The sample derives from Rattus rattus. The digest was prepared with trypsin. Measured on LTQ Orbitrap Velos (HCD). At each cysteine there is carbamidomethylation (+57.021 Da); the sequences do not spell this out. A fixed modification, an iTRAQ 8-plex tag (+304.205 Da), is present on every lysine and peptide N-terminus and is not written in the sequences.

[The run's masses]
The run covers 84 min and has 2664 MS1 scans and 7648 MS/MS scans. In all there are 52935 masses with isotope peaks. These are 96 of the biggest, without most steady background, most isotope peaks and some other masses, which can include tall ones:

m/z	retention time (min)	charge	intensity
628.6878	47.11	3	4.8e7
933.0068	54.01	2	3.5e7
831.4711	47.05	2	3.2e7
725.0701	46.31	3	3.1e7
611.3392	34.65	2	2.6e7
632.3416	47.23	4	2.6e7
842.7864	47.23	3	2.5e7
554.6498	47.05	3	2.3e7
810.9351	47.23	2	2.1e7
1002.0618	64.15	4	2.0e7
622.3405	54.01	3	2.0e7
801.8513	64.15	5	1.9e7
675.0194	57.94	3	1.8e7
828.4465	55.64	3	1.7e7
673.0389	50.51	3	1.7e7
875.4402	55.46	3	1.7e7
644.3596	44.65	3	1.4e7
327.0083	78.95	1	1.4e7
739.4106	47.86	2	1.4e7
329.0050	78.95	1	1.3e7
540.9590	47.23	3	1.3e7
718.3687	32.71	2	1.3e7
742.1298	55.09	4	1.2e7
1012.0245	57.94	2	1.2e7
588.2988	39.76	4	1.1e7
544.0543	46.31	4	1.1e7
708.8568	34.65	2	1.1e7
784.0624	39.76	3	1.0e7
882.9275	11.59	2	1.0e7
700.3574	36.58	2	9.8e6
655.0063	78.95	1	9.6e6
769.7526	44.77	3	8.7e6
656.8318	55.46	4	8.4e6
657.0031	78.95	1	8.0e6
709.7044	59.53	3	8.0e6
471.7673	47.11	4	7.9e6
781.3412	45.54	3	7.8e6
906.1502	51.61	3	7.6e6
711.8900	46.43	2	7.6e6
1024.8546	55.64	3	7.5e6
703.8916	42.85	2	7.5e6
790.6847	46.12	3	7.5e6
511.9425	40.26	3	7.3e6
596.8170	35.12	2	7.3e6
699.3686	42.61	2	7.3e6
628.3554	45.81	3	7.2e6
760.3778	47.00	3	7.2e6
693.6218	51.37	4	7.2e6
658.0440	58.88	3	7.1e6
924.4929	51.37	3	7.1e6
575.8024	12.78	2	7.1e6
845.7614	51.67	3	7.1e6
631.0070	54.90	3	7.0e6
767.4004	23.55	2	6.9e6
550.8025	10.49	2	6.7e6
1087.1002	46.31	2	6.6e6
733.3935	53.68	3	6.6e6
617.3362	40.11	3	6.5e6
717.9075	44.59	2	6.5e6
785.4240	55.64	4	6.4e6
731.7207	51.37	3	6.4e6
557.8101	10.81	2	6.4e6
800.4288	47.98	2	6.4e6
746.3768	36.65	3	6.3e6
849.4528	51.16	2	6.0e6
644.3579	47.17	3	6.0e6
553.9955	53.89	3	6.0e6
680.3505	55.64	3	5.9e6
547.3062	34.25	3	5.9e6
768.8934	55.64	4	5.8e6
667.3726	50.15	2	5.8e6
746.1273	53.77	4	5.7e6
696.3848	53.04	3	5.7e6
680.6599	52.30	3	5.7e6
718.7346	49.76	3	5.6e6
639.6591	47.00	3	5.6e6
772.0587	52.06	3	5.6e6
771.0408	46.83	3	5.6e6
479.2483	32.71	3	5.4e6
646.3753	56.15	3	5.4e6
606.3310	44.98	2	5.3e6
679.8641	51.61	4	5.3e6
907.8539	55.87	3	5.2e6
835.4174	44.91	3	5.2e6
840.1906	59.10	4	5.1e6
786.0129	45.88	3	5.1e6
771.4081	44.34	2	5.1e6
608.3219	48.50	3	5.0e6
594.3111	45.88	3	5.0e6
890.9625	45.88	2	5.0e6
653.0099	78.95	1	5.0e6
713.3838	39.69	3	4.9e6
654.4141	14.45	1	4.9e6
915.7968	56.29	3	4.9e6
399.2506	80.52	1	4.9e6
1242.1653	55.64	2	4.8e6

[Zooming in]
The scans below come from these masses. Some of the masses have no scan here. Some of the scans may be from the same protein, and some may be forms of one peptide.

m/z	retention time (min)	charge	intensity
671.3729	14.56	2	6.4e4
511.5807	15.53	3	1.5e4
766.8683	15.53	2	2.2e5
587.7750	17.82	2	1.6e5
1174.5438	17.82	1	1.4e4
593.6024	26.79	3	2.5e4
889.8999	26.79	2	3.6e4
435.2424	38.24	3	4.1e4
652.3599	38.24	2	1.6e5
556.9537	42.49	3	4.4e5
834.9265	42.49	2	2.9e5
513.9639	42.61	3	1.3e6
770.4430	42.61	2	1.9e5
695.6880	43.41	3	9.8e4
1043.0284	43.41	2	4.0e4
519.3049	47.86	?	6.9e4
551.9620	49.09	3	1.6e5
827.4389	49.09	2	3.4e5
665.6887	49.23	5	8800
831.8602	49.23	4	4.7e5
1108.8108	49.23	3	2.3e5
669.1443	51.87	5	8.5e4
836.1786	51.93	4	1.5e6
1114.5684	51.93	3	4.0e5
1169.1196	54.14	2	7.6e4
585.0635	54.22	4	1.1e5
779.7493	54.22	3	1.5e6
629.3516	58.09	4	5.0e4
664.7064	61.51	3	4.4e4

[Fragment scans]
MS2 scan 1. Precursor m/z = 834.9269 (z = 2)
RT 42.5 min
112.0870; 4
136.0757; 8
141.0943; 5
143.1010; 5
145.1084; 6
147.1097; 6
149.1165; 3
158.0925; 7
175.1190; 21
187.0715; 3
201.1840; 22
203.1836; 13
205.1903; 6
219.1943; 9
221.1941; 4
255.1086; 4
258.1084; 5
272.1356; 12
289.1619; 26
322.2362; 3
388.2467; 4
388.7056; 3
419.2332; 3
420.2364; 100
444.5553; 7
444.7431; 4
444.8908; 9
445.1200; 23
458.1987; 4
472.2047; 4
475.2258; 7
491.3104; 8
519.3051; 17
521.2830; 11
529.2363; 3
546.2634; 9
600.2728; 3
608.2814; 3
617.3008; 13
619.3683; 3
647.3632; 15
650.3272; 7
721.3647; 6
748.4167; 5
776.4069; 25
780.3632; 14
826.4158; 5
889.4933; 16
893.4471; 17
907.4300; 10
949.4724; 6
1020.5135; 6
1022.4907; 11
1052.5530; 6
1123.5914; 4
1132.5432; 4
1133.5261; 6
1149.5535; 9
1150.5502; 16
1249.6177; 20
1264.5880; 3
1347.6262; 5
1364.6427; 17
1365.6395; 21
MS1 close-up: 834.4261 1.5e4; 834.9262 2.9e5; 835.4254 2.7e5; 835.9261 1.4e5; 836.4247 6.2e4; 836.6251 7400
First choice: DVQELYAAGENR
How sure: high, 99%
Lower-ranked matches: nothing close
Source protein: Annexin (Anxa11, F7FLB7, Rattus norvegicus)
Assigned peaks:
112.0870; 4 <Imm-R-NH3>
136.0757; 8 <Imm-Y>
141.0943; 5 <none>
143.1010; 5 <none>
145.1084; 6 <none>
147.1097; 6 <none>
149.1165; 3 <none>
158.0925; 7 <y1-NH3>
175.1190; 21 <y1>
187.0715; 3 <internal GE>
201.1840; 22 <none>
203.1836; 13 <none>
205.1903; 6 <none>
219.1943; 9 <none>
221.1941; 4 <none>
255.1086; 4 <none>
258.1084; 5 <internal QE>
272.1356; 12 <y2-NH3>
289.1619; 26 <y2>
322.2362; 3 <none>
388.2467; 4 <none>
388.7056; 3 <none>
419.2332; 3 <internal LYAA>
420.2364; 100 <b1>
444.5553; 7 <none>
444.7431; 4 <none>
444.8908; 9 <none>
445.1200; 23 <none>
458.1987; 4 <y4-NH3>
472.2047; 4 <none>
475.2258; 7 <y4>
491.3104; 8 <a2>
519.3051; 17 <b2>
521.2830; 11 <none>
529.2363; 3 <y5-NH3>
546.2634; 9 <y5>
600.2728; 3 <y6-NH3>
608.2814; 3 <none>
617.3008; 13 <y6>
619.3683; 3 <a3>
647.3632; 15 <b3>
650.3272; 7 <none>
721.3647; 6 <none>
748.4167; 5 <a4>
776.4069; 25 <b4>
780.3632; 14 <y7>
826.4158; 5 <prec-NH3(2+)>
889.4933; 16 <b5>
893.4471; 17 <y8>
907.4300; 10 <none>
949.4724; 6 <none>
1020.5135; 6 <none>
1022.4907; 11 <y9>
1052.5530; 6 <b6>
1123.5914; 4 <b7>
1132.5432; 4 <y10-H2O>
1133.5261; 6 <y10-NH3>
1149.5535; 9 <none>
1150.5502; 16 <y10>
1249.6177; 20 <y11>
1264.5880; 3 <none>
1347.6262; 5 <none>
1364.6427; 17 <none>
1365.6395; 21 <none>

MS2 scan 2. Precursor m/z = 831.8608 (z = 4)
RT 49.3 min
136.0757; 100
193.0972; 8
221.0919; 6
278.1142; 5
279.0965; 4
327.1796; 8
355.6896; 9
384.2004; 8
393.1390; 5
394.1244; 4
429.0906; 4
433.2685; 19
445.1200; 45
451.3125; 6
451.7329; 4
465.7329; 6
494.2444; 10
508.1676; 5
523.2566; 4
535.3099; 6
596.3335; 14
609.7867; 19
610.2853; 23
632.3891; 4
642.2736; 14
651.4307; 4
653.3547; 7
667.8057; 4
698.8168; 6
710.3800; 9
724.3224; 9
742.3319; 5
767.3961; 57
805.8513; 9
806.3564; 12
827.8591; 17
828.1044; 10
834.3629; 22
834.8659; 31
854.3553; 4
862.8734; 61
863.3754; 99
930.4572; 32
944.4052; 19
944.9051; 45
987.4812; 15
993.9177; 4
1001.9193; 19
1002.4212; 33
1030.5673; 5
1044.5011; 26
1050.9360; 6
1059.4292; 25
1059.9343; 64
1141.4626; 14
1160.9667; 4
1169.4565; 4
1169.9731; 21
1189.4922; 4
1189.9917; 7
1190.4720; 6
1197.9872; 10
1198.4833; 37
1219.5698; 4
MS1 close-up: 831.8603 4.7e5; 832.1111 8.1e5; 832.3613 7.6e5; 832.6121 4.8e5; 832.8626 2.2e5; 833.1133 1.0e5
First choice: GAYGGGYGGYDDYGGYNDGYGFGSDRFGR
How sure: high, 99%
Lower-ranked matches: nothing close
Source protein: Heterogeneous nuclear ribonucleoprotein H2 (Hnrnph2, Q6AY09, Rattus norvegicus)
Assigned peaks:
136.0757; 100 <Imm-Y>
193.0972; 8 <internal YG-CO>
221.0919; 6 <internal YG>
278.1142; 5 <internal YN>
279.0965; 4 <internal YD>
327.1796; 8 <none>
355.6896; 9 <none>
384.2004; 8 <none>
393.1390; 5 <internal YND>
394.1244; 4 <internal YDD>
429.0906; 4 <none>
433.2685; 19 <b2>
445.1200; 45 <none>
451.3125; 6 <none>
451.7329; 4 <none>
465.7329; 6 <none>
494.2444; 10 <none>
508.1676; 5 <none>
523.2566; 4 <none>
535.3099; 6 <y4>
596.3335; 14 <b3>
609.7867; 19 <y11(2+)>
610.2853; 23 <y11(2+) isotope>
632.3891; 4 <none>
642.2736; 14 <none>
651.4307; 4 <none>
653.3547; 7 <b4>
667.8057; 4 <none>
698.8168; 6 <none>
710.3800; 9 <b5>
724.3224; 9 <y13(2+)>
742.3319; 5 <none>
767.3961; 57 <b6>
805.8513; 9 <y14(2+)>
806.3564; 12 <y14(2+) isotope>
827.8591; 17 <none>
828.1044; 10 <none>
834.3629; 22 <y15(2+)>
834.8659; 31 <y15(2+) isotope>
854.3553; 4 <y16-NH3(2+)>
862.8734; 61 <y16(2+)>
863.3754; 99 <y16(2+) isotope>
930.4572; 32 <b7>
944.4052; 19 <y17(2+)>
944.9051; 45 <none>
987.4812; 15 <b8>
993.9177; 4 <none>
1001.9193; 19 <y18(2+)>
1002.4212; 33 <y18(2+) isotope>
1030.5673; 5 <none>
1044.5011; 26 <b9>
1050.9360; 6 <none>
1059.4292; 25 <y19(2+)>
1059.9343; 64 <none>
1141.4626; 14 <none>
1160.9667; 4 <y21-NH3(2+)>
1169.4565; 4 <none>
1169.9731; 21 <none>
1189.4922; 4 <none>
1189.9917; 7 <none>
1190.4720; 6 <none>
1197.9872; 10 <y22(2+)>
1198.4833; 37 <none>
1219.5698; 4 <none>

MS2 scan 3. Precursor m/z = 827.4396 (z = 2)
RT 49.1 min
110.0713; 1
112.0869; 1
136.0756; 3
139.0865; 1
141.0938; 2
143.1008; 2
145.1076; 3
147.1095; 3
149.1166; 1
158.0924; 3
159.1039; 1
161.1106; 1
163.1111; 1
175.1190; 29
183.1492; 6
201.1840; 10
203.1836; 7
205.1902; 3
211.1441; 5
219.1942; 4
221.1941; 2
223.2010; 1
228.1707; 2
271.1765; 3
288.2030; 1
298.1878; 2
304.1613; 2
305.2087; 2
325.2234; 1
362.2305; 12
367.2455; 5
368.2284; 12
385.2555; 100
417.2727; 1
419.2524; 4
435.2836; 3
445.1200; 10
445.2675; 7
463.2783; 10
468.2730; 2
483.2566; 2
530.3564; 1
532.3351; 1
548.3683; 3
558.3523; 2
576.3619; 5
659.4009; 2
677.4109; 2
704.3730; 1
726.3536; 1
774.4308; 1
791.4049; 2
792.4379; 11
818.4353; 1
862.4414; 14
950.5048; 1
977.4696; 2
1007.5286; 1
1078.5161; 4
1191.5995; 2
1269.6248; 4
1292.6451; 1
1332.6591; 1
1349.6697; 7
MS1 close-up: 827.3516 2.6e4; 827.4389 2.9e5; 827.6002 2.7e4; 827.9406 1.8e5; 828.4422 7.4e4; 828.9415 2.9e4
First choice: GTITDASGFDPLR
How sure: high, 99%
Lower-ranked matches: nothing close
Source protein: Annexin (Anxa11, F7FLB7, Rattus norvegicus)
Assigned peaks:
110.0713; 1 <none>
112.0869; 1 <Imm-R-NH3>
136.0756; 3 <none>
139.0865; 1 <none>
141.0938; 2 <none>
143.1008; 2 <none>
145.1076; 3 <none>
147.1095; 3 <none>
149.1166; 1 <none>
158.0924; 3 <y1-NH3>
159.1039; 1 <none>
161.1106; 1 <none>
163.1111; 1 <none>
175.1190; 29 <y1>
183.1492; 6 <internal PL-CO>
201.1840; 10 <none>
203.1836; 7 <none>
205.1902; 3 <none>
211.1441; 5 <internal PL>
219.1942; 4 <none>
221.1941; 2 <none>
223.2010; 1 <none>
228.1707; 2 <none>
271.1765; 3 <y2-NH3>
288.2030; 1 <y2>
298.1878; 2 <none>
304.1613; 2 <none>
305.2087; 2 <tag ion>
325.2234; 1 <none>
362.2305; 12 <b1>
367.2455; 5 <y3-H2O>
368.2284; 12 <y3-NH3>
385.2555; 100 <y3>
417.2727; 1 <none>
419.2524; 4 <none>
435.2836; 3 <a2>
445.1200; 10 <none>
445.2675; 7 <b2-H2O>
463.2783; 10 <b2>
468.2730; 2 <none>
483.2566; 2 <y4-NH3>
530.3564; 1 <none>
532.3351; 1 <none>
548.3683; 3 <a3>
558.3523; 2 <b3-H2O>
576.3619; 5 <b3>
659.4009; 2 <b4-H2O>
677.4109; 2 <b4>
704.3730; 1 <y6>
726.3536; 1 <none>
774.4308; 1 <b5-H2O>
791.4049; 2 <y7>
792.4379; 11 <b5>
818.4353; 1 <prec-H2O(2+)>
862.4414; 14 <y8>
950.5048; 1 <b7>
977.4696; 2 <y9>
1007.5286; 1 <b8>
1078.5161; 4 <y10>
1191.5995; 2 <y11>
1269.6248; 4 <b10>
1292.6451; 1 <y12>
1332.6591; 1 <none>
1349.6697; 7 <none>

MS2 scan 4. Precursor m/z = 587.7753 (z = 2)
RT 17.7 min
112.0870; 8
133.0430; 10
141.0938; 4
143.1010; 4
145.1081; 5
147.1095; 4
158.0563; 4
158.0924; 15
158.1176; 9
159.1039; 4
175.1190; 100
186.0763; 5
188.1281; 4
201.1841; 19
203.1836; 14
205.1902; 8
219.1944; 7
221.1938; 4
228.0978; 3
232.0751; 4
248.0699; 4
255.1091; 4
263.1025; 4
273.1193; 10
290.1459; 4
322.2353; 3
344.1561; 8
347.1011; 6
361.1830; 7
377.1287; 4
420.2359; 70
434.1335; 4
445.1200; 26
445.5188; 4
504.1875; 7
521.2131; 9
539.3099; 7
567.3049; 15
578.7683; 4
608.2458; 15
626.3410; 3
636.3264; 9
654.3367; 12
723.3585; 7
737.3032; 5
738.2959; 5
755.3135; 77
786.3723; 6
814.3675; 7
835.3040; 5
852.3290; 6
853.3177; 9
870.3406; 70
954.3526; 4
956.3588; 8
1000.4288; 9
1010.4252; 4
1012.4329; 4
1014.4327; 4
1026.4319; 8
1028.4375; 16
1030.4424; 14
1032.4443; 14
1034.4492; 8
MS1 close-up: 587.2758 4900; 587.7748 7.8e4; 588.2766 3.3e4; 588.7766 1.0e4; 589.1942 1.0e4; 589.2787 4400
First choice: DFSCADR
How sure: high, 99%
Lower-ranked matches: nothing close
Source protein: Bifunctional polynucleotide phosphatase/kinase (Pnkp, Q6AXV0, Rattus norvegicus)
Assigned peaks:
112.0870; 8 <Imm-R-NH3>
133.0430; 10 <Imm-C(cam)>
141.0938; 4 <none>
143.1010; 4 <none>
145.1081; 5 <none>
147.1095; 4 <none>
158.0563; 4 <none>
158.0924; 15 <y1-NH3>
158.1176; 9 <none>
159.1039; 4 <none>
175.1190; 100 <y1>
186.0763; 5 <none>
188.1281; 4 <none>
201.1841; 19 <none>
203.1836; 14 <none>
205.1902; 8 <none>
219.1944; 7 <none>
221.1938; 4 <none>
228.0978; 3 <none>
232.0751; 4 <internal CA>
248.0699; 4 <internal SC>
255.1091; 4 <none>
263.1025; 4 <none>
273.1193; 10 <y2-NH3>
290.1459; 4 <y2>
322.2353; 3 <none>
344.1561; 8 <y3-NH3>
347.1011; 6 <internal CAD>
361.1830; 7 <y3>
377.1287; 4 <none>
420.2359; 70 <b1>
434.1335; 4 <internal SCAD>
445.1200; 26 <none>
445.5188; 4 <none>
504.1875; 7 <y4-NH3>
521.2131; 9 <y4>
539.3099; 7 <a2>
567.3049; 15 <b2>
578.7683; 4 <prec-H2O(2+)>
608.2458; 15 <y5>
626.3410; 3 <a3>
636.3264; 9 <b3-H2O>
654.3367; 12 <b3>
723.3585; 7 <none>
737.3032; 5 <y6-H2O>
738.2959; 5 <none>
755.3135; 77 <y6>
786.3723; 6 <a4>
814.3675; 7 <b4>
835.3040; 5 <none>
852.3290; 6 <none>
853.3177; 9 <none>
870.3406; 70 <none>
954.3526; 4 <none>
956.3588; 8 <none>
1000.4288; 9 <b6>
1010.4252; 4 <none>
1012.4329; 4 <none>
1014.4327; 4 <none>
1026.4319; 8 <none>
1028.4375; 16 <none>
1030.4424; 14 <none>
1032.4443; 14 <none>
1034.4492; 8 <none>

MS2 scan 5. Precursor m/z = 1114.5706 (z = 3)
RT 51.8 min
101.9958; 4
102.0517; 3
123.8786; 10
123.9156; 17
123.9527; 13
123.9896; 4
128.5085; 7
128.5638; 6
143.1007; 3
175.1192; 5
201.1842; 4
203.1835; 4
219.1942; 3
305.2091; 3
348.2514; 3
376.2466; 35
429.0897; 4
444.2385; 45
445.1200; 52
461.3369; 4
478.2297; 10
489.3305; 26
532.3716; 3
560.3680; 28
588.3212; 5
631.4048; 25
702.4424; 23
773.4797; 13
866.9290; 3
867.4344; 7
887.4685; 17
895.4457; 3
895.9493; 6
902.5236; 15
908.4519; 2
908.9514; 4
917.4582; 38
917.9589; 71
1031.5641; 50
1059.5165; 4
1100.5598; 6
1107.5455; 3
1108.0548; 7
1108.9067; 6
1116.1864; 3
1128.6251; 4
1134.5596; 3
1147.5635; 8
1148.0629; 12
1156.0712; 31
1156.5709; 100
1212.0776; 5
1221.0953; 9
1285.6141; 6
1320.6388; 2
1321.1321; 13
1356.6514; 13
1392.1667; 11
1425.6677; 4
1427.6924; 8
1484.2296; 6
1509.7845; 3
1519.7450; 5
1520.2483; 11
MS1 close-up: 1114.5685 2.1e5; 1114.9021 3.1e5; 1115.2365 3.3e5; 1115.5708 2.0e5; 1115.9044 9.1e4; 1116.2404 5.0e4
First choice: ALAAAAEEPPPADTPAASVSAFDLGEQRER
How sure: high, 99%
Lower-ranked matches: nothing close
Source protein: Centromere protein V (Cenpv, D4A9A3, Rattus norvegicus)
Assigned peaks:
101.9958; 4 <none>
102.0517; 3 <Imm-E>
123.8786; 10 <none>
123.9156; 17 <none>
123.9527; 13 <none>
123.9896; 4 <none>
128.5085; 7 <none>
128.5638; 6 <none>
143.1007; 3 <none>
175.1192; 5 <y1>
201.1842; 4 <none>
203.1835; 4 <none>
219.1942; 3 <none>
305.2091; 3 <tag ion>
348.2514; 3 <a1>
376.2466; 35 <b1>
429.0897; 4 <none>
444.2385; 45 <y7(2+)>
445.1200; 52 <none>
461.3369; 4 <a2>
478.2297; 10 <internal PPPAD>
489.3305; 26 <b2>
532.3716; 3 <a3>
560.3680; 28 <b3>
588.3212; 5 <y4>
631.4048; 25 <b4>
702.4424; 23 <b5>
773.4797; 13 <b6>
866.9290; 3 <y16(2+)>
867.4344; 7 <none>
887.4685; 17 <y7>
895.4457; 3 <none>
895.9493; 6 <none>
902.5236; 15 <b7>
908.4519; 2 <y17-H2O(2+)>
908.9514; 4 <y17-NH3(2+)>
917.4582; 38 <y17(2+)>
917.9589; 71 <y17(2+) isotope>
1031.5641; 50 <b8>
1059.5165; 4 <none>
1100.5598; 6 <none>
1107.5455; 3 <y21(2+)>
1108.0548; 7 <y21(2+) isotope>
1108.9067; 6 <prec-NH3(3+)>
1116.1864; 3 <none>
1128.6251; 4 <b9>
1134.5596; 3 <none>
1147.5635; 8 <y22-NH3(2+)>
1148.0629; 12 <y22-NH3(2+) isotope>
1156.0712; 31 <y22(2+)>
1156.5709; 100 <none>
1212.0776; 5 <y23-NH3(2+)>
1221.0953; 9 <none>
1285.6141; 6 <none>
1320.6388; 2 <y25(2+)>
1321.1321; 13 <none>
1356.6514; 13 <none>
1392.1667; 11 <none>
1425.6677; 4 <none>
1427.6924; 8 <none>
1484.2296; 6 <none>
1509.7845; 3 <none>
1519.7450; 5 <b28(2+)>
1520.2483; 11 <b28(2+) isotope>

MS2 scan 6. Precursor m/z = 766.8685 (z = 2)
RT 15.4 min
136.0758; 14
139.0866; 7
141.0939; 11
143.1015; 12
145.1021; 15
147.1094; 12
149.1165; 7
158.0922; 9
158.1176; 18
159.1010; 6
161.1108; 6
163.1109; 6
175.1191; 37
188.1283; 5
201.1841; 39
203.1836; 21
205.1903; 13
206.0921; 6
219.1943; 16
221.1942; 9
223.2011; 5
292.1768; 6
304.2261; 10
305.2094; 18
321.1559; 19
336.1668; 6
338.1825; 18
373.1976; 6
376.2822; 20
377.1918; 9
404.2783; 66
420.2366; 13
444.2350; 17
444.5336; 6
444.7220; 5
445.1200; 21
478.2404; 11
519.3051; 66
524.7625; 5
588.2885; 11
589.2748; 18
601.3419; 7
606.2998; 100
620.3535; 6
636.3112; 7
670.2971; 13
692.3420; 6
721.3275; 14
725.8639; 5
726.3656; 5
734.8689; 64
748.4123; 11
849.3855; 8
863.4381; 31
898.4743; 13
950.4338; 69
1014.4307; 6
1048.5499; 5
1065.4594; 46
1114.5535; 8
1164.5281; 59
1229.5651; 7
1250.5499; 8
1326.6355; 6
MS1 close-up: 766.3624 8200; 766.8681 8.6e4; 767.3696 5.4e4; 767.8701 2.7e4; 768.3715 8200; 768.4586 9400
First choice: VDTQDQGM[Oxidation]YR
How sure: high, 99%
Lower-ranked matches: nothing close
Source protein: Brefeldin A-inhibited guanine nucleotide-exchange protein 1 (Arfgef1, D4A631, Rattus norvegicus)
Assigned peaks:
136.0758; 14 <Imm-Y>
139.0866; 7 <none>
141.0939; 11 <none>
143.1015; 12 <none>
145.1021; 15 <none>
147.1094; 12 <none>
149.1165; 7 <none>
158.0922; 9 <y1-NH3>
158.1176; 18 <none>
159.1010; 6 <none>
161.1108; 6 <none>
163.1109; 6 <none>
175.1191; 37 <y1>
188.1283; 5 <none>
201.1841; 39 <none>
203.1836; 21 <none>
205.1903; 13 <none>
206.0921; 6 <none>
219.1943; 16 <none>
221.1942; 9 <none>
223.2011; 5 <none>
292.1768; 6 <none>
304.2261; 10 <none>
305.2094; 18 <tag ion>
321.1559; 19 <y2-NH3>
336.1668; 6 <none>
338.1825; 18 <y2>
373.1976; 6 <none>
376.2822; 20 <a1>
377.1918; 9 <none>
404.2783; 66 <b1>
420.2366; 13 <none>
444.2350; 17 <none>
444.5336; 6 <none>
444.7220; 5 <none>
445.1200; 21 <none>
478.2404; 11 <y4-CH4SO>
519.3051; 66 <b2>
524.7625; 5 <none>
588.2885; 11 <none>
589.2748; 18 <none>
601.3419; 7 <none>
606.2998; 100 <y5-CH4SO>
620.3535; 6 <b3>
636.3112; 7 <none>
670.2971; 13 <y5>
692.3420; 6 <none>
721.3275; 14 <y6-CH4SO>
725.8639; 5 <none>
726.3656; 5 <none>
734.8689; 64 <prec-CH4SO(2+)>
748.4123; 11 <b4>
849.3855; 8 <y7-CH4SO>
863.4381; 31 <b5>
898.4743; 13 <none>
950.4338; 69 <y8-CH4SO>
1014.4307; 6 <y8>
1048.5499; 5 <none>
1065.4594; 46 <y9-CH4SO>
1114.5535; 8 <none>
1164.5281; 59 <none>
1229.5651; 7 <none>
1250.5499; 8 <none>
1326.6355; 6 <none>

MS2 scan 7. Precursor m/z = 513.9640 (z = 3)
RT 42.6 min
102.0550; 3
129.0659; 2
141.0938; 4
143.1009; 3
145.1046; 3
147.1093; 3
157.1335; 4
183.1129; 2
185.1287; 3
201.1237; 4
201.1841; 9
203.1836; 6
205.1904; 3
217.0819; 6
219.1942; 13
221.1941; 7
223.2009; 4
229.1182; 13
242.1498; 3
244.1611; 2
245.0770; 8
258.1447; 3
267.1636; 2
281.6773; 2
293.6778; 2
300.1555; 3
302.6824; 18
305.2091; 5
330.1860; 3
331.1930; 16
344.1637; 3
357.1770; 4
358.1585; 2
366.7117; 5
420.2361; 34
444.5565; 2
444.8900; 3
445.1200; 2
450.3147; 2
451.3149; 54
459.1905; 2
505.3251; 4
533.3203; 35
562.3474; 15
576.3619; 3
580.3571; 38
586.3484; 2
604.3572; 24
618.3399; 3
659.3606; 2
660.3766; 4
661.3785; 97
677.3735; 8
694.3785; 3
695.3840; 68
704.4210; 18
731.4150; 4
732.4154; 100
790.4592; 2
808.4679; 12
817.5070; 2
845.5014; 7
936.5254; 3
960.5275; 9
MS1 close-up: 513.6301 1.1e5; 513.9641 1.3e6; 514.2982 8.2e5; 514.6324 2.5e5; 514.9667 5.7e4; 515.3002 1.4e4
First choice: DLAGALDEK
How sure: high, 99%
Lower-ranked matches: nothing close
Source protein: Similar to ADP-ribosylation factor-like 10B (Predicted) (Arl8a, A6ICE2, Rattus norvegicus)
Assigned peaks:
102.0550; 3 <Imm-E>
129.0659; 2 <internal AG>
141.0938; 4 <none>
143.1009; 3 <none>
145.1046; 3 <none>
147.1093; 3 <none>
157.1335; 4 <internal LA-CO>
183.1129; 2 <none>
185.1287; 3 <internal LA>
201.1237; 4 <internal LD-CO>
201.1841; 9 <none>
203.1836; 6 <none>
205.1904; 3 <none>
217.0819; 6 <internal DE-CO>
219.1942; 13 <none>
221.1941; 7 <none>
223.2009; 4 <none>
229.1182; 13 <internal LD>
242.1498; 3 <internal LAG>
244.1611; 2 <none>
245.0770; 8 <internal DE>
258.1447; 3 <none>
267.1636; 2 <none>
281.6773; 2 <y2-H2O(2+)>
293.6778; 2 <none>
300.1555; 3 <internal ALD>
302.6824; 18 <none>
305.2091; 5 <tag ion>
330.1860; 3 <none>
331.1930; 16 <none>
344.1637; 3 <none>
357.1770; 4 <internal GALD>
358.1585; 2 <internal LDE>
366.7117; 5 <none>
420.2361; 34 <b1>
444.5565; 2 <none>
444.8900; 3 <none>
445.1200; 2 <none>
450.3147; 2 <none>
451.3149; 54 <y1>
459.1905; 2 <none>
505.3251; 4 <a2>
533.3203; 35 <b2>
562.3474; 15 <y2-H2O>
576.3619; 3 <a3>
580.3571; 38 <y2>
586.3484; 2 <b3-H2O>
604.3572; 24 <b3>
618.3399; 3 <none>
659.3606; 2 <none>
660.3766; 4 <none>
661.3785; 97 <b4>
677.3735; 8 <y3-H2O>
694.3785; 3 <none>
695.3840; 68 <y3>
704.4210; 18 <a5>
731.4150; 4 <none>
732.4154; 100 <b5>
790.4592; 2 <y4-H2O>
808.4679; 12 <y4>
817.5070; 2 <a6>
845.5014; 7 <b6>
936.5254; 3 <y6>
960.5275; 9 <b7>

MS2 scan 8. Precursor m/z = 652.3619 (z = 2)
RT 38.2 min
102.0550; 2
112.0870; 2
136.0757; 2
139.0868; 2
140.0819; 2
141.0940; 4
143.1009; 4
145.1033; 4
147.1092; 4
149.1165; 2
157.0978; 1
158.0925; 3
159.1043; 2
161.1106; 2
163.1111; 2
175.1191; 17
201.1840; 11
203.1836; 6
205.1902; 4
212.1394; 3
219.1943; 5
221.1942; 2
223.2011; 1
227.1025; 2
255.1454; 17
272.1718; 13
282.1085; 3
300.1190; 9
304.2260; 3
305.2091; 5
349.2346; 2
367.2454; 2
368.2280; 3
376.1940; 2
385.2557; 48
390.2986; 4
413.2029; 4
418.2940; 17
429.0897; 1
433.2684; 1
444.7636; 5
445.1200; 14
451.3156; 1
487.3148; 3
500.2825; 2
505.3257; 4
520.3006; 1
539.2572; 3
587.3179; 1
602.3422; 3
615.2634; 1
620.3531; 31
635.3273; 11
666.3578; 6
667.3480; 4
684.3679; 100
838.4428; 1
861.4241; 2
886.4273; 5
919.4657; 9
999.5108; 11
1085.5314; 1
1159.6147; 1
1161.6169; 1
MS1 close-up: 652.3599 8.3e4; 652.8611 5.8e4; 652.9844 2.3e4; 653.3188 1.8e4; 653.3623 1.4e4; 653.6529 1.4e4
First choice: LSDPSDLPR
How sure: high, 99%
Lower-ranked matches: nothing close
Source protein: Exocyst complex component 5 (Exoc5, P97878, Rattus norvegicus)
Assigned peaks:
102.0550; 2 <none>
112.0870; 2 <Imm-R-NH3>
136.0757; 2 <none>
139.0868; 2 <none>
140.0819; 2 <none>
141.0940; 4 <none>
143.1009; 4 <none>
145.1033; 4 <none>
147.1092; 4 <none>
149.1165; 2 <none>
157.0978; 1 <none>
158.0925; 3 <y1-NH3>
159.1043; 2 <none>
161.1106; 2 <none>
163.1111; 2 <none>
175.1191; 17 <y1>
201.1840; 11 <none>
203.1836; 6 <none>
205.1902; 4 <none>
212.1394; 3 <none>
219.1943; 5 <none>
221.1942; 2 <none>
223.2011; 1 <none>
227.1025; 2 <none>
255.1454; 17 <y2-NH3>
272.1718; 13 <y2>
282.1085; 3 <internal SDP-H2O>
300.1190; 9 <internal SDP>
304.2260; 3 <none>
305.2091; 5 <tag ion>
349.2346; 2 <none>
367.2454; 2 <y3-H2O>
368.2280; 3 <y3-NH3>
376.1940; 2 <none>
385.2557; 48 <y3>
390.2986; 4 <a1>
413.2029; 4 <internal PSDL>
418.2940; 17 <b1>
429.0897; 1 <none>
433.2684; 1 <none>
444.7636; 5 <none>
445.1200; 14 <none>
451.3156; 1 <none>
487.3148; 3 <b2-H2O>
500.2825; 2 <y4>
505.3257; 4 <b2>
520.3006; 1 <none>
539.2572; 3 <none>
587.3179; 1 <y5>
602.3422; 3 <b3-H2O>
615.2634; 1 <none>
620.3531; 31 <b3>
635.3273; 11 <none>
666.3578; 6 <y6-H2O>
667.3480; 4 <none>
684.3679; 100 <y6>
838.4428; 1 <none>
861.4241; 2 <none>
886.4273; 5 <y8>
919.4657; 9 <b6>
999.5108; 11 <none>
1085.5314; 1 <none>
1159.6147; 1 <none>
1161.6169; 1 <none>

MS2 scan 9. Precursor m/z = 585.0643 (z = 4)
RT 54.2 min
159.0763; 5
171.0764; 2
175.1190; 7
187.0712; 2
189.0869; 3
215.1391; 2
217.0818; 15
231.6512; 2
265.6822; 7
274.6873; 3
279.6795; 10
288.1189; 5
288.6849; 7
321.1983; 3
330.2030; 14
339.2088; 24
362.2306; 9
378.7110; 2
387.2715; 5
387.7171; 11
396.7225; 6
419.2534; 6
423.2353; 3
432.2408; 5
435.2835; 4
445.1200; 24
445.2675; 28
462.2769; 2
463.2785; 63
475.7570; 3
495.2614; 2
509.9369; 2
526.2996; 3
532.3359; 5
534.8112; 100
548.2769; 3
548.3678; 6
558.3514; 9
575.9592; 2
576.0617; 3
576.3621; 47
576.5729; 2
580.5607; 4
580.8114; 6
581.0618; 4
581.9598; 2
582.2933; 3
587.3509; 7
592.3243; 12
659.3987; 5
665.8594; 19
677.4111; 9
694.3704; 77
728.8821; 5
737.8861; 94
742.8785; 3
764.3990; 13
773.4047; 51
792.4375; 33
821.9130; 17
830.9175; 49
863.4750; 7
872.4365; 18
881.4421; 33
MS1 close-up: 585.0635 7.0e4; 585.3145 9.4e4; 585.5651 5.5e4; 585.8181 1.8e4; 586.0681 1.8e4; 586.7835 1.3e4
Compared with scan 3, this peptide measures about 683.36 Da heavier. Recurring here: scan 3's b1, b2, b3, b4, b5 and y1.
First choice: GTITDASGFDPLRDAEVLR
How sure: high, 99%
Lower-ranked matches: nothing close
Source protein: Annexin (Anxa11, F7FLB7, Rattus norvegicus)
Assigned peaks:
159.0763; 5 <internal AS>
171.0764; 2 <none>
175.1190; 7 <y1>
187.0712; 2 <internal DA>
189.0869; 3 <internal TD-CO>
215.1391; 2 <internal TI>
217.0818; 15 <internal TD>
231.6512; 2 <none>
265.6822; 7 <none>
274.6873; 3 <none>
279.6795; 10 <none>
288.1189; 5 <internal TDA>
288.6849; 7 <none>
321.1983; 3 <none>
330.2030; 14 <none>
339.2088; 24 <none>
362.2306; 9 <b1>
378.7110; 2 <none>
387.2715; 5 <y3>
387.7171; 11 <none>
396.7225; 6 <none>
419.2534; 6 <none>
423.2353; 3 <none>
432.2408; 5 <none>
435.2835; 4 <a2>
445.1200; 24 <none>
445.2675; 28 <b2-H2O>
462.2769; 2 <none>
463.2785; 63 <b2>
475.7570; 3 <none>
495.2614; 2 <none>
509.9369; 2 <none>
526.2996; 3 <y9-NH3(2+)>
532.3359; 5 <none>
534.8112; 100 <y9(2+)>
548.2769; 3 <none>
548.3678; 6 <a3>
558.3514; 9 <b3-H2O>
575.9592; 2 <none>
576.0617; 3 <none>
576.3621; 47 <b3>
576.5729; 2 <none>
580.5607; 4 <prec-H2O(4+)>
580.8114; 6 <prec-NH3(4+)>
581.0618; 4 <prec-NH3(4+) isotope>
581.9598; 2 <none>
582.2933; 3 <none>
587.3509; 7 <y5>
592.3243; 12 <y10(2+)>
659.3987; 5 <b4-H2O>
665.8594; 19 <y11(2+)>
677.4111; 9 <b4>
694.3704; 77 <y12(2+)>
728.8821; 5 <y13-H2O(2+)>
737.8861; 94 <y13(2+)>
742.8785; 3 <none>
764.3990; 13 <y14-H2O(2+)>
773.4047; 51 <y14(2+)>
792.4375; 33 <b5>
821.9130; 17 <y15-H2O(2+)>
830.9175; 49 <y15(2+)>
863.4750; 7 <b6>
872.4365; 18 <y16-H2O(2+)>
881.4421; 33 <y16(2+)>

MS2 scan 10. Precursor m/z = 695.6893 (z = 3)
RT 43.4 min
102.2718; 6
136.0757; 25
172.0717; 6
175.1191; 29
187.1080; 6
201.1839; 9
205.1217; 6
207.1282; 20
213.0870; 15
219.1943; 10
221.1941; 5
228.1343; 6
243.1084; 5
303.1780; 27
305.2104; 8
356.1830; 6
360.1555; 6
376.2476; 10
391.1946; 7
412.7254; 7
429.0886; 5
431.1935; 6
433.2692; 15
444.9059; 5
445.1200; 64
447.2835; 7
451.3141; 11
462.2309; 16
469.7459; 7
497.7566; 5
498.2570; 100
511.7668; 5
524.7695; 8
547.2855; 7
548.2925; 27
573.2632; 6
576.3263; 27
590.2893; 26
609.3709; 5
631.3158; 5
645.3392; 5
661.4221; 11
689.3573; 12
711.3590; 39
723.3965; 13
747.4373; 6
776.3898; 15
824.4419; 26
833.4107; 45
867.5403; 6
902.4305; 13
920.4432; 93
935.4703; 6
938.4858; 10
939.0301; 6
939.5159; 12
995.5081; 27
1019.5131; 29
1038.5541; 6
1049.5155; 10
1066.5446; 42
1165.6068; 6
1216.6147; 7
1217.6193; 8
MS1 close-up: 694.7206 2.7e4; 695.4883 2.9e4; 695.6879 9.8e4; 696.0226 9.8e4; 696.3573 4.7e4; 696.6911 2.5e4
First choice: QDYLNGAVSGSVQATDR
How sure: high, 99%
Lower-ranked matches: nothing close
Source protein: E2 ubiquitin-conjugating enzyme (Ube2q1, F7FI50, Rattus norvegicus)
Assigned peaks:
102.2718; 6 <none>
136.0757; 25 <Imm-Y>
172.0717; 6 <internal NG>
175.1191; 29 <y1>
187.1080; 6 <internal VS>
201.1839; 9 <none>
205.1217; 6 <none>
207.1282; 20 <none>
213.0870; 15 <none>
219.1943; 10 <none>
221.1941; 5 <none>
228.1343; 6 <internal LN>
243.1084; 5 <internal NGA>
303.1780; 27 <none>
305.2104; 8 <tag ion>
356.1830; 6 <none>
360.1555; 6 <none>
376.2476; 10 <none>
391.1946; 7 <y3>
412.7254; 7 <none>
429.0886; 5 <none>
431.1935; 6 <none>
433.2692; 15 <b1>
444.9059; 5 <none>
445.1200; 64 <none>
447.2835; 7 <none>
451.3141; 11 <none>
462.2309; 16 <y4>
469.7459; 7 <none>
497.7566; 5 <none>
498.2570; 100 <none>
511.7668; 5 <none>
524.7695; 8 <none>
547.2855; 7 <none>
548.2925; 27 <b2>
573.2632; 6 <y5-NH3>
576.3263; 27 <none>
590.2893; 26 <y5>
609.3709; 5 <none>
631.3158; 5 <y13(2+)>
645.3392; 5 <none>
661.4221; 11 <none>
689.3573; 12 <y6>
711.3590; 39 <b3>
723.3965; 13 <none>
747.4373; 6 <none>
776.3898; 15 <y7>
824.4419; 26 <b4>
833.4107; 45 <y8>
867.5403; 6 <none>
902.4305; 13 <y9-H2O>
920.4432; 93 <y9>
935.4703; 6 <none>
938.4858; 10 <b5>
939.0301; 6 <none>
939.5159; 12 <none>
995.5081; 27 <b6>
1019.5131; 29 <y10>
1038.5541; 6 <a7>
1049.5155; 10 <b7-NH3>
1066.5446; 42 <b7>
1165.6068; 6 <b8>
1216.6147; 7 <none>
1217.6193; 8 <none>

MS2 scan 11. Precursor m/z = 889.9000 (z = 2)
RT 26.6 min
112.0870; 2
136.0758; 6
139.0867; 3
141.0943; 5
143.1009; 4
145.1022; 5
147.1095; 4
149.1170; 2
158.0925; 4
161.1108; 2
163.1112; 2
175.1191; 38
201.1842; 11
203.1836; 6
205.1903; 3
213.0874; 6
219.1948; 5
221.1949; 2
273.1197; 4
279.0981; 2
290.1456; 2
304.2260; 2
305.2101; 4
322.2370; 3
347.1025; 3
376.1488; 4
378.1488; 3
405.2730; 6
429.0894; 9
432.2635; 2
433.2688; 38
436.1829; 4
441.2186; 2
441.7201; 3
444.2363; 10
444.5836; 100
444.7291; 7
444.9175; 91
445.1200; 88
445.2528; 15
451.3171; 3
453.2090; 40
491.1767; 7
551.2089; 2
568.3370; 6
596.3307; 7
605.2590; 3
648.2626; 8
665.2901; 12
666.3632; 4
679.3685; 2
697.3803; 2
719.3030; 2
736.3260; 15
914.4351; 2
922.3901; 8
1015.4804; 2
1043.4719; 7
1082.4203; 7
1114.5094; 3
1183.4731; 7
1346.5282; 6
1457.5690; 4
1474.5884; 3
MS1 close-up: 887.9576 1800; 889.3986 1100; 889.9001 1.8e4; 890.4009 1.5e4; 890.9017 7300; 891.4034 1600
First choice: QYTCGEAPDYDR
How sure: high, 99%
Lower-ranked matches: nothing close
Source protein: Glutathione S-transferase Mu 5 (Gstm5, Q9Z1B2, Rattus norvegicus)
Assigned peaks:
112.0870; 2 <Imm-R-NH3>
136.0758; 6 <Imm-Y>
139.0867; 3 <none>
141.0943; 5 <none>
143.1009; 4 <none>
145.1022; 5 <none>
147.1095; 4 <none>
149.1170; 2 <none>
158.0925; 4 <y1-NH3>
161.1108; 2 <none>
163.1112; 2 <none>
175.1191; 38 <y1>
201.1842; 11 <none>
203.1836; 6 <none>
205.1903; 3 <none>
213.0874; 6 <none>
219.1948; 5 <none>
221.1949; 2 <none>
273.1197; 4 <y2-NH3>
279.0981; 2 <none>
290.1456; 2 <y2>
304.2260; 2 <none>
305.2101; 4 <tag ion>
322.2370; 3 <none>
347.1025; 3 <internal CGE>
376.1488; 4 <internal PDY>
378.1488; 3 <none>
405.2730; 6 <a1>
429.0894; 9 <none>
432.2635; 2 <none>
433.2688; 38 <b1>
436.1829; 4 <y3-NH3>
441.2186; 2 <none>
441.7201; 3 <none>
444.2363; 10 <none>
444.5836; 100 <none>
444.7291; 7 <none>
444.9175; 91 <none>
445.1200; 88 <none>
445.2528; 15 <none>
451.3171; 3 <none>
453.2090; 40 <y3>
491.1767; 7 <internal PDYD>
551.2089; 2 <y4-NH3>
568.3370; 6 <a2>
596.3307; 7 <b2>
605.2590; 3 <none>
648.2626; 8 <y5-NH3>
665.2901; 12 <y5>
666.3632; 4 <none>
679.3685; 2 <b3-H2O>
697.3803; 2 <b3>
719.3030; 2 <y6-NH3>
736.3260; 15 <y6>
914.4351; 2 <b5>
922.3901; 8 <y8>
1015.4804; 2 <a6>
1043.4719; 7 <b6>
1082.4203; 7 <y9>
1114.5094; 3 <b7>
1183.4731; 7 <y10>
1346.5282; 6 <y11>
1457.5690; 4 <none>
1474.5884; 3 <none>

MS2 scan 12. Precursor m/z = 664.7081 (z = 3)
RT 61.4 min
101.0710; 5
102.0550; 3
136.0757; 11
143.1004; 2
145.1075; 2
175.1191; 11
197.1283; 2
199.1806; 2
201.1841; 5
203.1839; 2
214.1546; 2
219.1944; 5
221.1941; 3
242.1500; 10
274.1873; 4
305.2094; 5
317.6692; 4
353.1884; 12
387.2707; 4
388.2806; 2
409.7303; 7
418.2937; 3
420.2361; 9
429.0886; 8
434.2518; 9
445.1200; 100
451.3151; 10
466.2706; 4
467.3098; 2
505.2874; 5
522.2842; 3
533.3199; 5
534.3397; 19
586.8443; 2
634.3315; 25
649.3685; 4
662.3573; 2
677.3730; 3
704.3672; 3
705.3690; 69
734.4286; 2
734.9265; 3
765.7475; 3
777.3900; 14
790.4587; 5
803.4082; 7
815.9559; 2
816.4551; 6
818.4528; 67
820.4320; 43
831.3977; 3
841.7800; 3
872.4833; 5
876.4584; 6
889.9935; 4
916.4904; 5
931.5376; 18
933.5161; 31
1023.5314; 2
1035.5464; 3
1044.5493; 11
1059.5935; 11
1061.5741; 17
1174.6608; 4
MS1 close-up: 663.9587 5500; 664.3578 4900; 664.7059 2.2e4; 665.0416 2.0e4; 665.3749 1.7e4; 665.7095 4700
First choice: EAEALLQLNGDFLVR
How sure: high, 99%
Lower-ranked matches: nothing close
Source protein: SHC-transforming protein 1 (Shc1, Q5M824, Rattus norvegicus)
Assigned peaks:
101.0710; 5 <Imm-Q>
102.0550; 3 <Imm-E>
136.0757; 11 <none>
143.1004; 2 <none>
145.1075; 2 <none>
175.1191; 11 <y1>
197.1283; 2 <none>
199.1806; 2 <none>
201.1841; 5 <none>
203.1839; 2 <none>
214.1546; 2 <internal LQ-CO>
219.1944; 5 <none>
221.1941; 3 <none>
242.1500; 10 <internal LQ>
274.1873; 4 <y2>
305.2094; 5 <tag ion>
317.6692; 4 <none>
353.1884; 12 <none>
387.2707; 4 <y3>
388.2806; 2 <none>
409.7303; 7 <none>
418.2937; 3 <none>
420.2361; 9 <none>
429.0886; 8 <none>
434.2518; 9 <b1>
445.1200; 100 <none>
451.3151; 10 <none>
466.2706; 4 <none>
467.3098; 2 <none>
505.2874; 5 <b2>
522.2842; 3 <y9-H2O(2+)>
533.3199; 5 <none>
534.3397; 19 <y4>
586.8443; 2 <none>
634.3315; 25 <b3>
649.3685; 4 <y5>
662.3573; 2 <none>
677.3730; 3 <a4>
704.3672; 3 <none>
705.3690; 69 <b4>
734.4286; 2 <none>
734.9265; 3 <none>
765.7475; 3 <none>
777.3900; 14 <none>
790.4587; 5 <a5>
803.4082; 7 <y7-NH3>
815.9559; 2 <none>
816.4551; 6 <none>
818.4528; 67 <b5>
820.4320; 43 <y7>
831.3977; 3 <none>
841.7800; 3 <none>
872.4833; 5 <none>
876.4584; 6 <none>
889.9935; 4 <none>
916.4904; 5 <y8-NH3>
931.5376; 18 <b6>
933.5161; 31 <y8>
1023.5314; 2 <none>
1035.5464; 3 <none>
1044.5493; 11 <y9-NH3>
1059.5935; 11 <b7>
1061.5741; 17 <y9>
1174.6608; 4 <y10>

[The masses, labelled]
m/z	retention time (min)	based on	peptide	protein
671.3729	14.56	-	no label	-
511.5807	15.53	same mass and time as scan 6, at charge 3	VDTQDQGM[Oxidation]YR	Arfgef1
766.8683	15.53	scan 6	VDTQDQGM[Oxidation]YR	Arfgef1
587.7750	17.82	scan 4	DFSCADR	Pnkp
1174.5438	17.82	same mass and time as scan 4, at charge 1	DFSCADR	Pnkp
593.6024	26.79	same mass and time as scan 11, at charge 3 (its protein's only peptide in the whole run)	QYTCGEAPDYDR	Gstm5 (rests on one peptide)
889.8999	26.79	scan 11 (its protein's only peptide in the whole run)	QYTCGEAPDYDR	Gstm5 (rests on one peptide)
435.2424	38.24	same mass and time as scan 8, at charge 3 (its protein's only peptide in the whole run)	LSDPSDLPR	Exoc5 (rests on one peptide)
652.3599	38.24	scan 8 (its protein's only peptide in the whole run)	LSDPSDLPR	Exoc5 (rests on one peptide)
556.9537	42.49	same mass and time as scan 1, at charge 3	DVQELYAAGENR	Anxa11
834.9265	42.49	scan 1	DVQELYAAGENR	Anxa11
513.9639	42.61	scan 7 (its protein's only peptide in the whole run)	DLAGALDEK	Arl8a (rests on one peptide)
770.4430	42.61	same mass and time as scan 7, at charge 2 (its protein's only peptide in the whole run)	DLAGALDEK	Arl8a (rests on one peptide)
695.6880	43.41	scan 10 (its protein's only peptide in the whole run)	QDYLNGAVSGSVQATDR	Ube2q1 (rests on one peptide)
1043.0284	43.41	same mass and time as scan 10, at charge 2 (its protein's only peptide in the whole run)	QDYLNGAVSGSVQATDR	Ube2q1 (rests on one peptide)
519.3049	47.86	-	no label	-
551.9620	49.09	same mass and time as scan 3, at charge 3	GTITDASGFDPLR	Anxa11
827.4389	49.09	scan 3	GTITDASGFDPLR	Anxa11
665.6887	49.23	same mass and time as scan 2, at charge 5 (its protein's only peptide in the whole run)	GAYGGGYGGYDDYGGYNDGYGFGSDRFGR	Hnrnph2 (rests on one peptide)
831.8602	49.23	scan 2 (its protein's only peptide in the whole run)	GAYGGGYGGYDDYGGYNDGYGFGSDRFGR	Hnrnph2 (rests on one peptide)
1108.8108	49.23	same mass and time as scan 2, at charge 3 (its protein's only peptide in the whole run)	GAYGGGYGGYDDYGGYNDGYGFGSDRFGR	Hnrnph2 (rests on one peptide)
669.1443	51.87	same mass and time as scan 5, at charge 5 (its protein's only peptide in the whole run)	ALAAAAEEPPPADTPAASVSAFDLGEQRER	Cenpv (rests on one peptide)
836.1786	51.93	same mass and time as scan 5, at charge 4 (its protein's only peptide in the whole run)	ALAAAAEEPPPADTPAASVSAFDLGEQRER	Cenpv (rests on one peptide)
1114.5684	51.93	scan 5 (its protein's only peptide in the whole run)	ALAAAAEEPPPADTPAASVSAFDLGEQRER	Cenpv (rests on one peptide)
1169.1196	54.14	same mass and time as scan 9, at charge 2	GTITDASGFDPLRDAEVLR	Anxa11
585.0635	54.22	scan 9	GTITDASGFDPLRDAEVLR	Anxa11
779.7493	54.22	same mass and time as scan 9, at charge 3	GTITDASGFDPLRDAEVLR	Anxa11
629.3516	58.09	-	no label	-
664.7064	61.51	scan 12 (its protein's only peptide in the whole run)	EAEALLQLNGDFLVR	Shc1 (rests on one peptide)

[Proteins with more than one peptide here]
- Scans 1, 3 and 9: 3 peptides of Annexin (Anxa11, F7FLB7, Rattus norvegicus). These scans cover residues 293-311 and 461-472 of its 606 residues.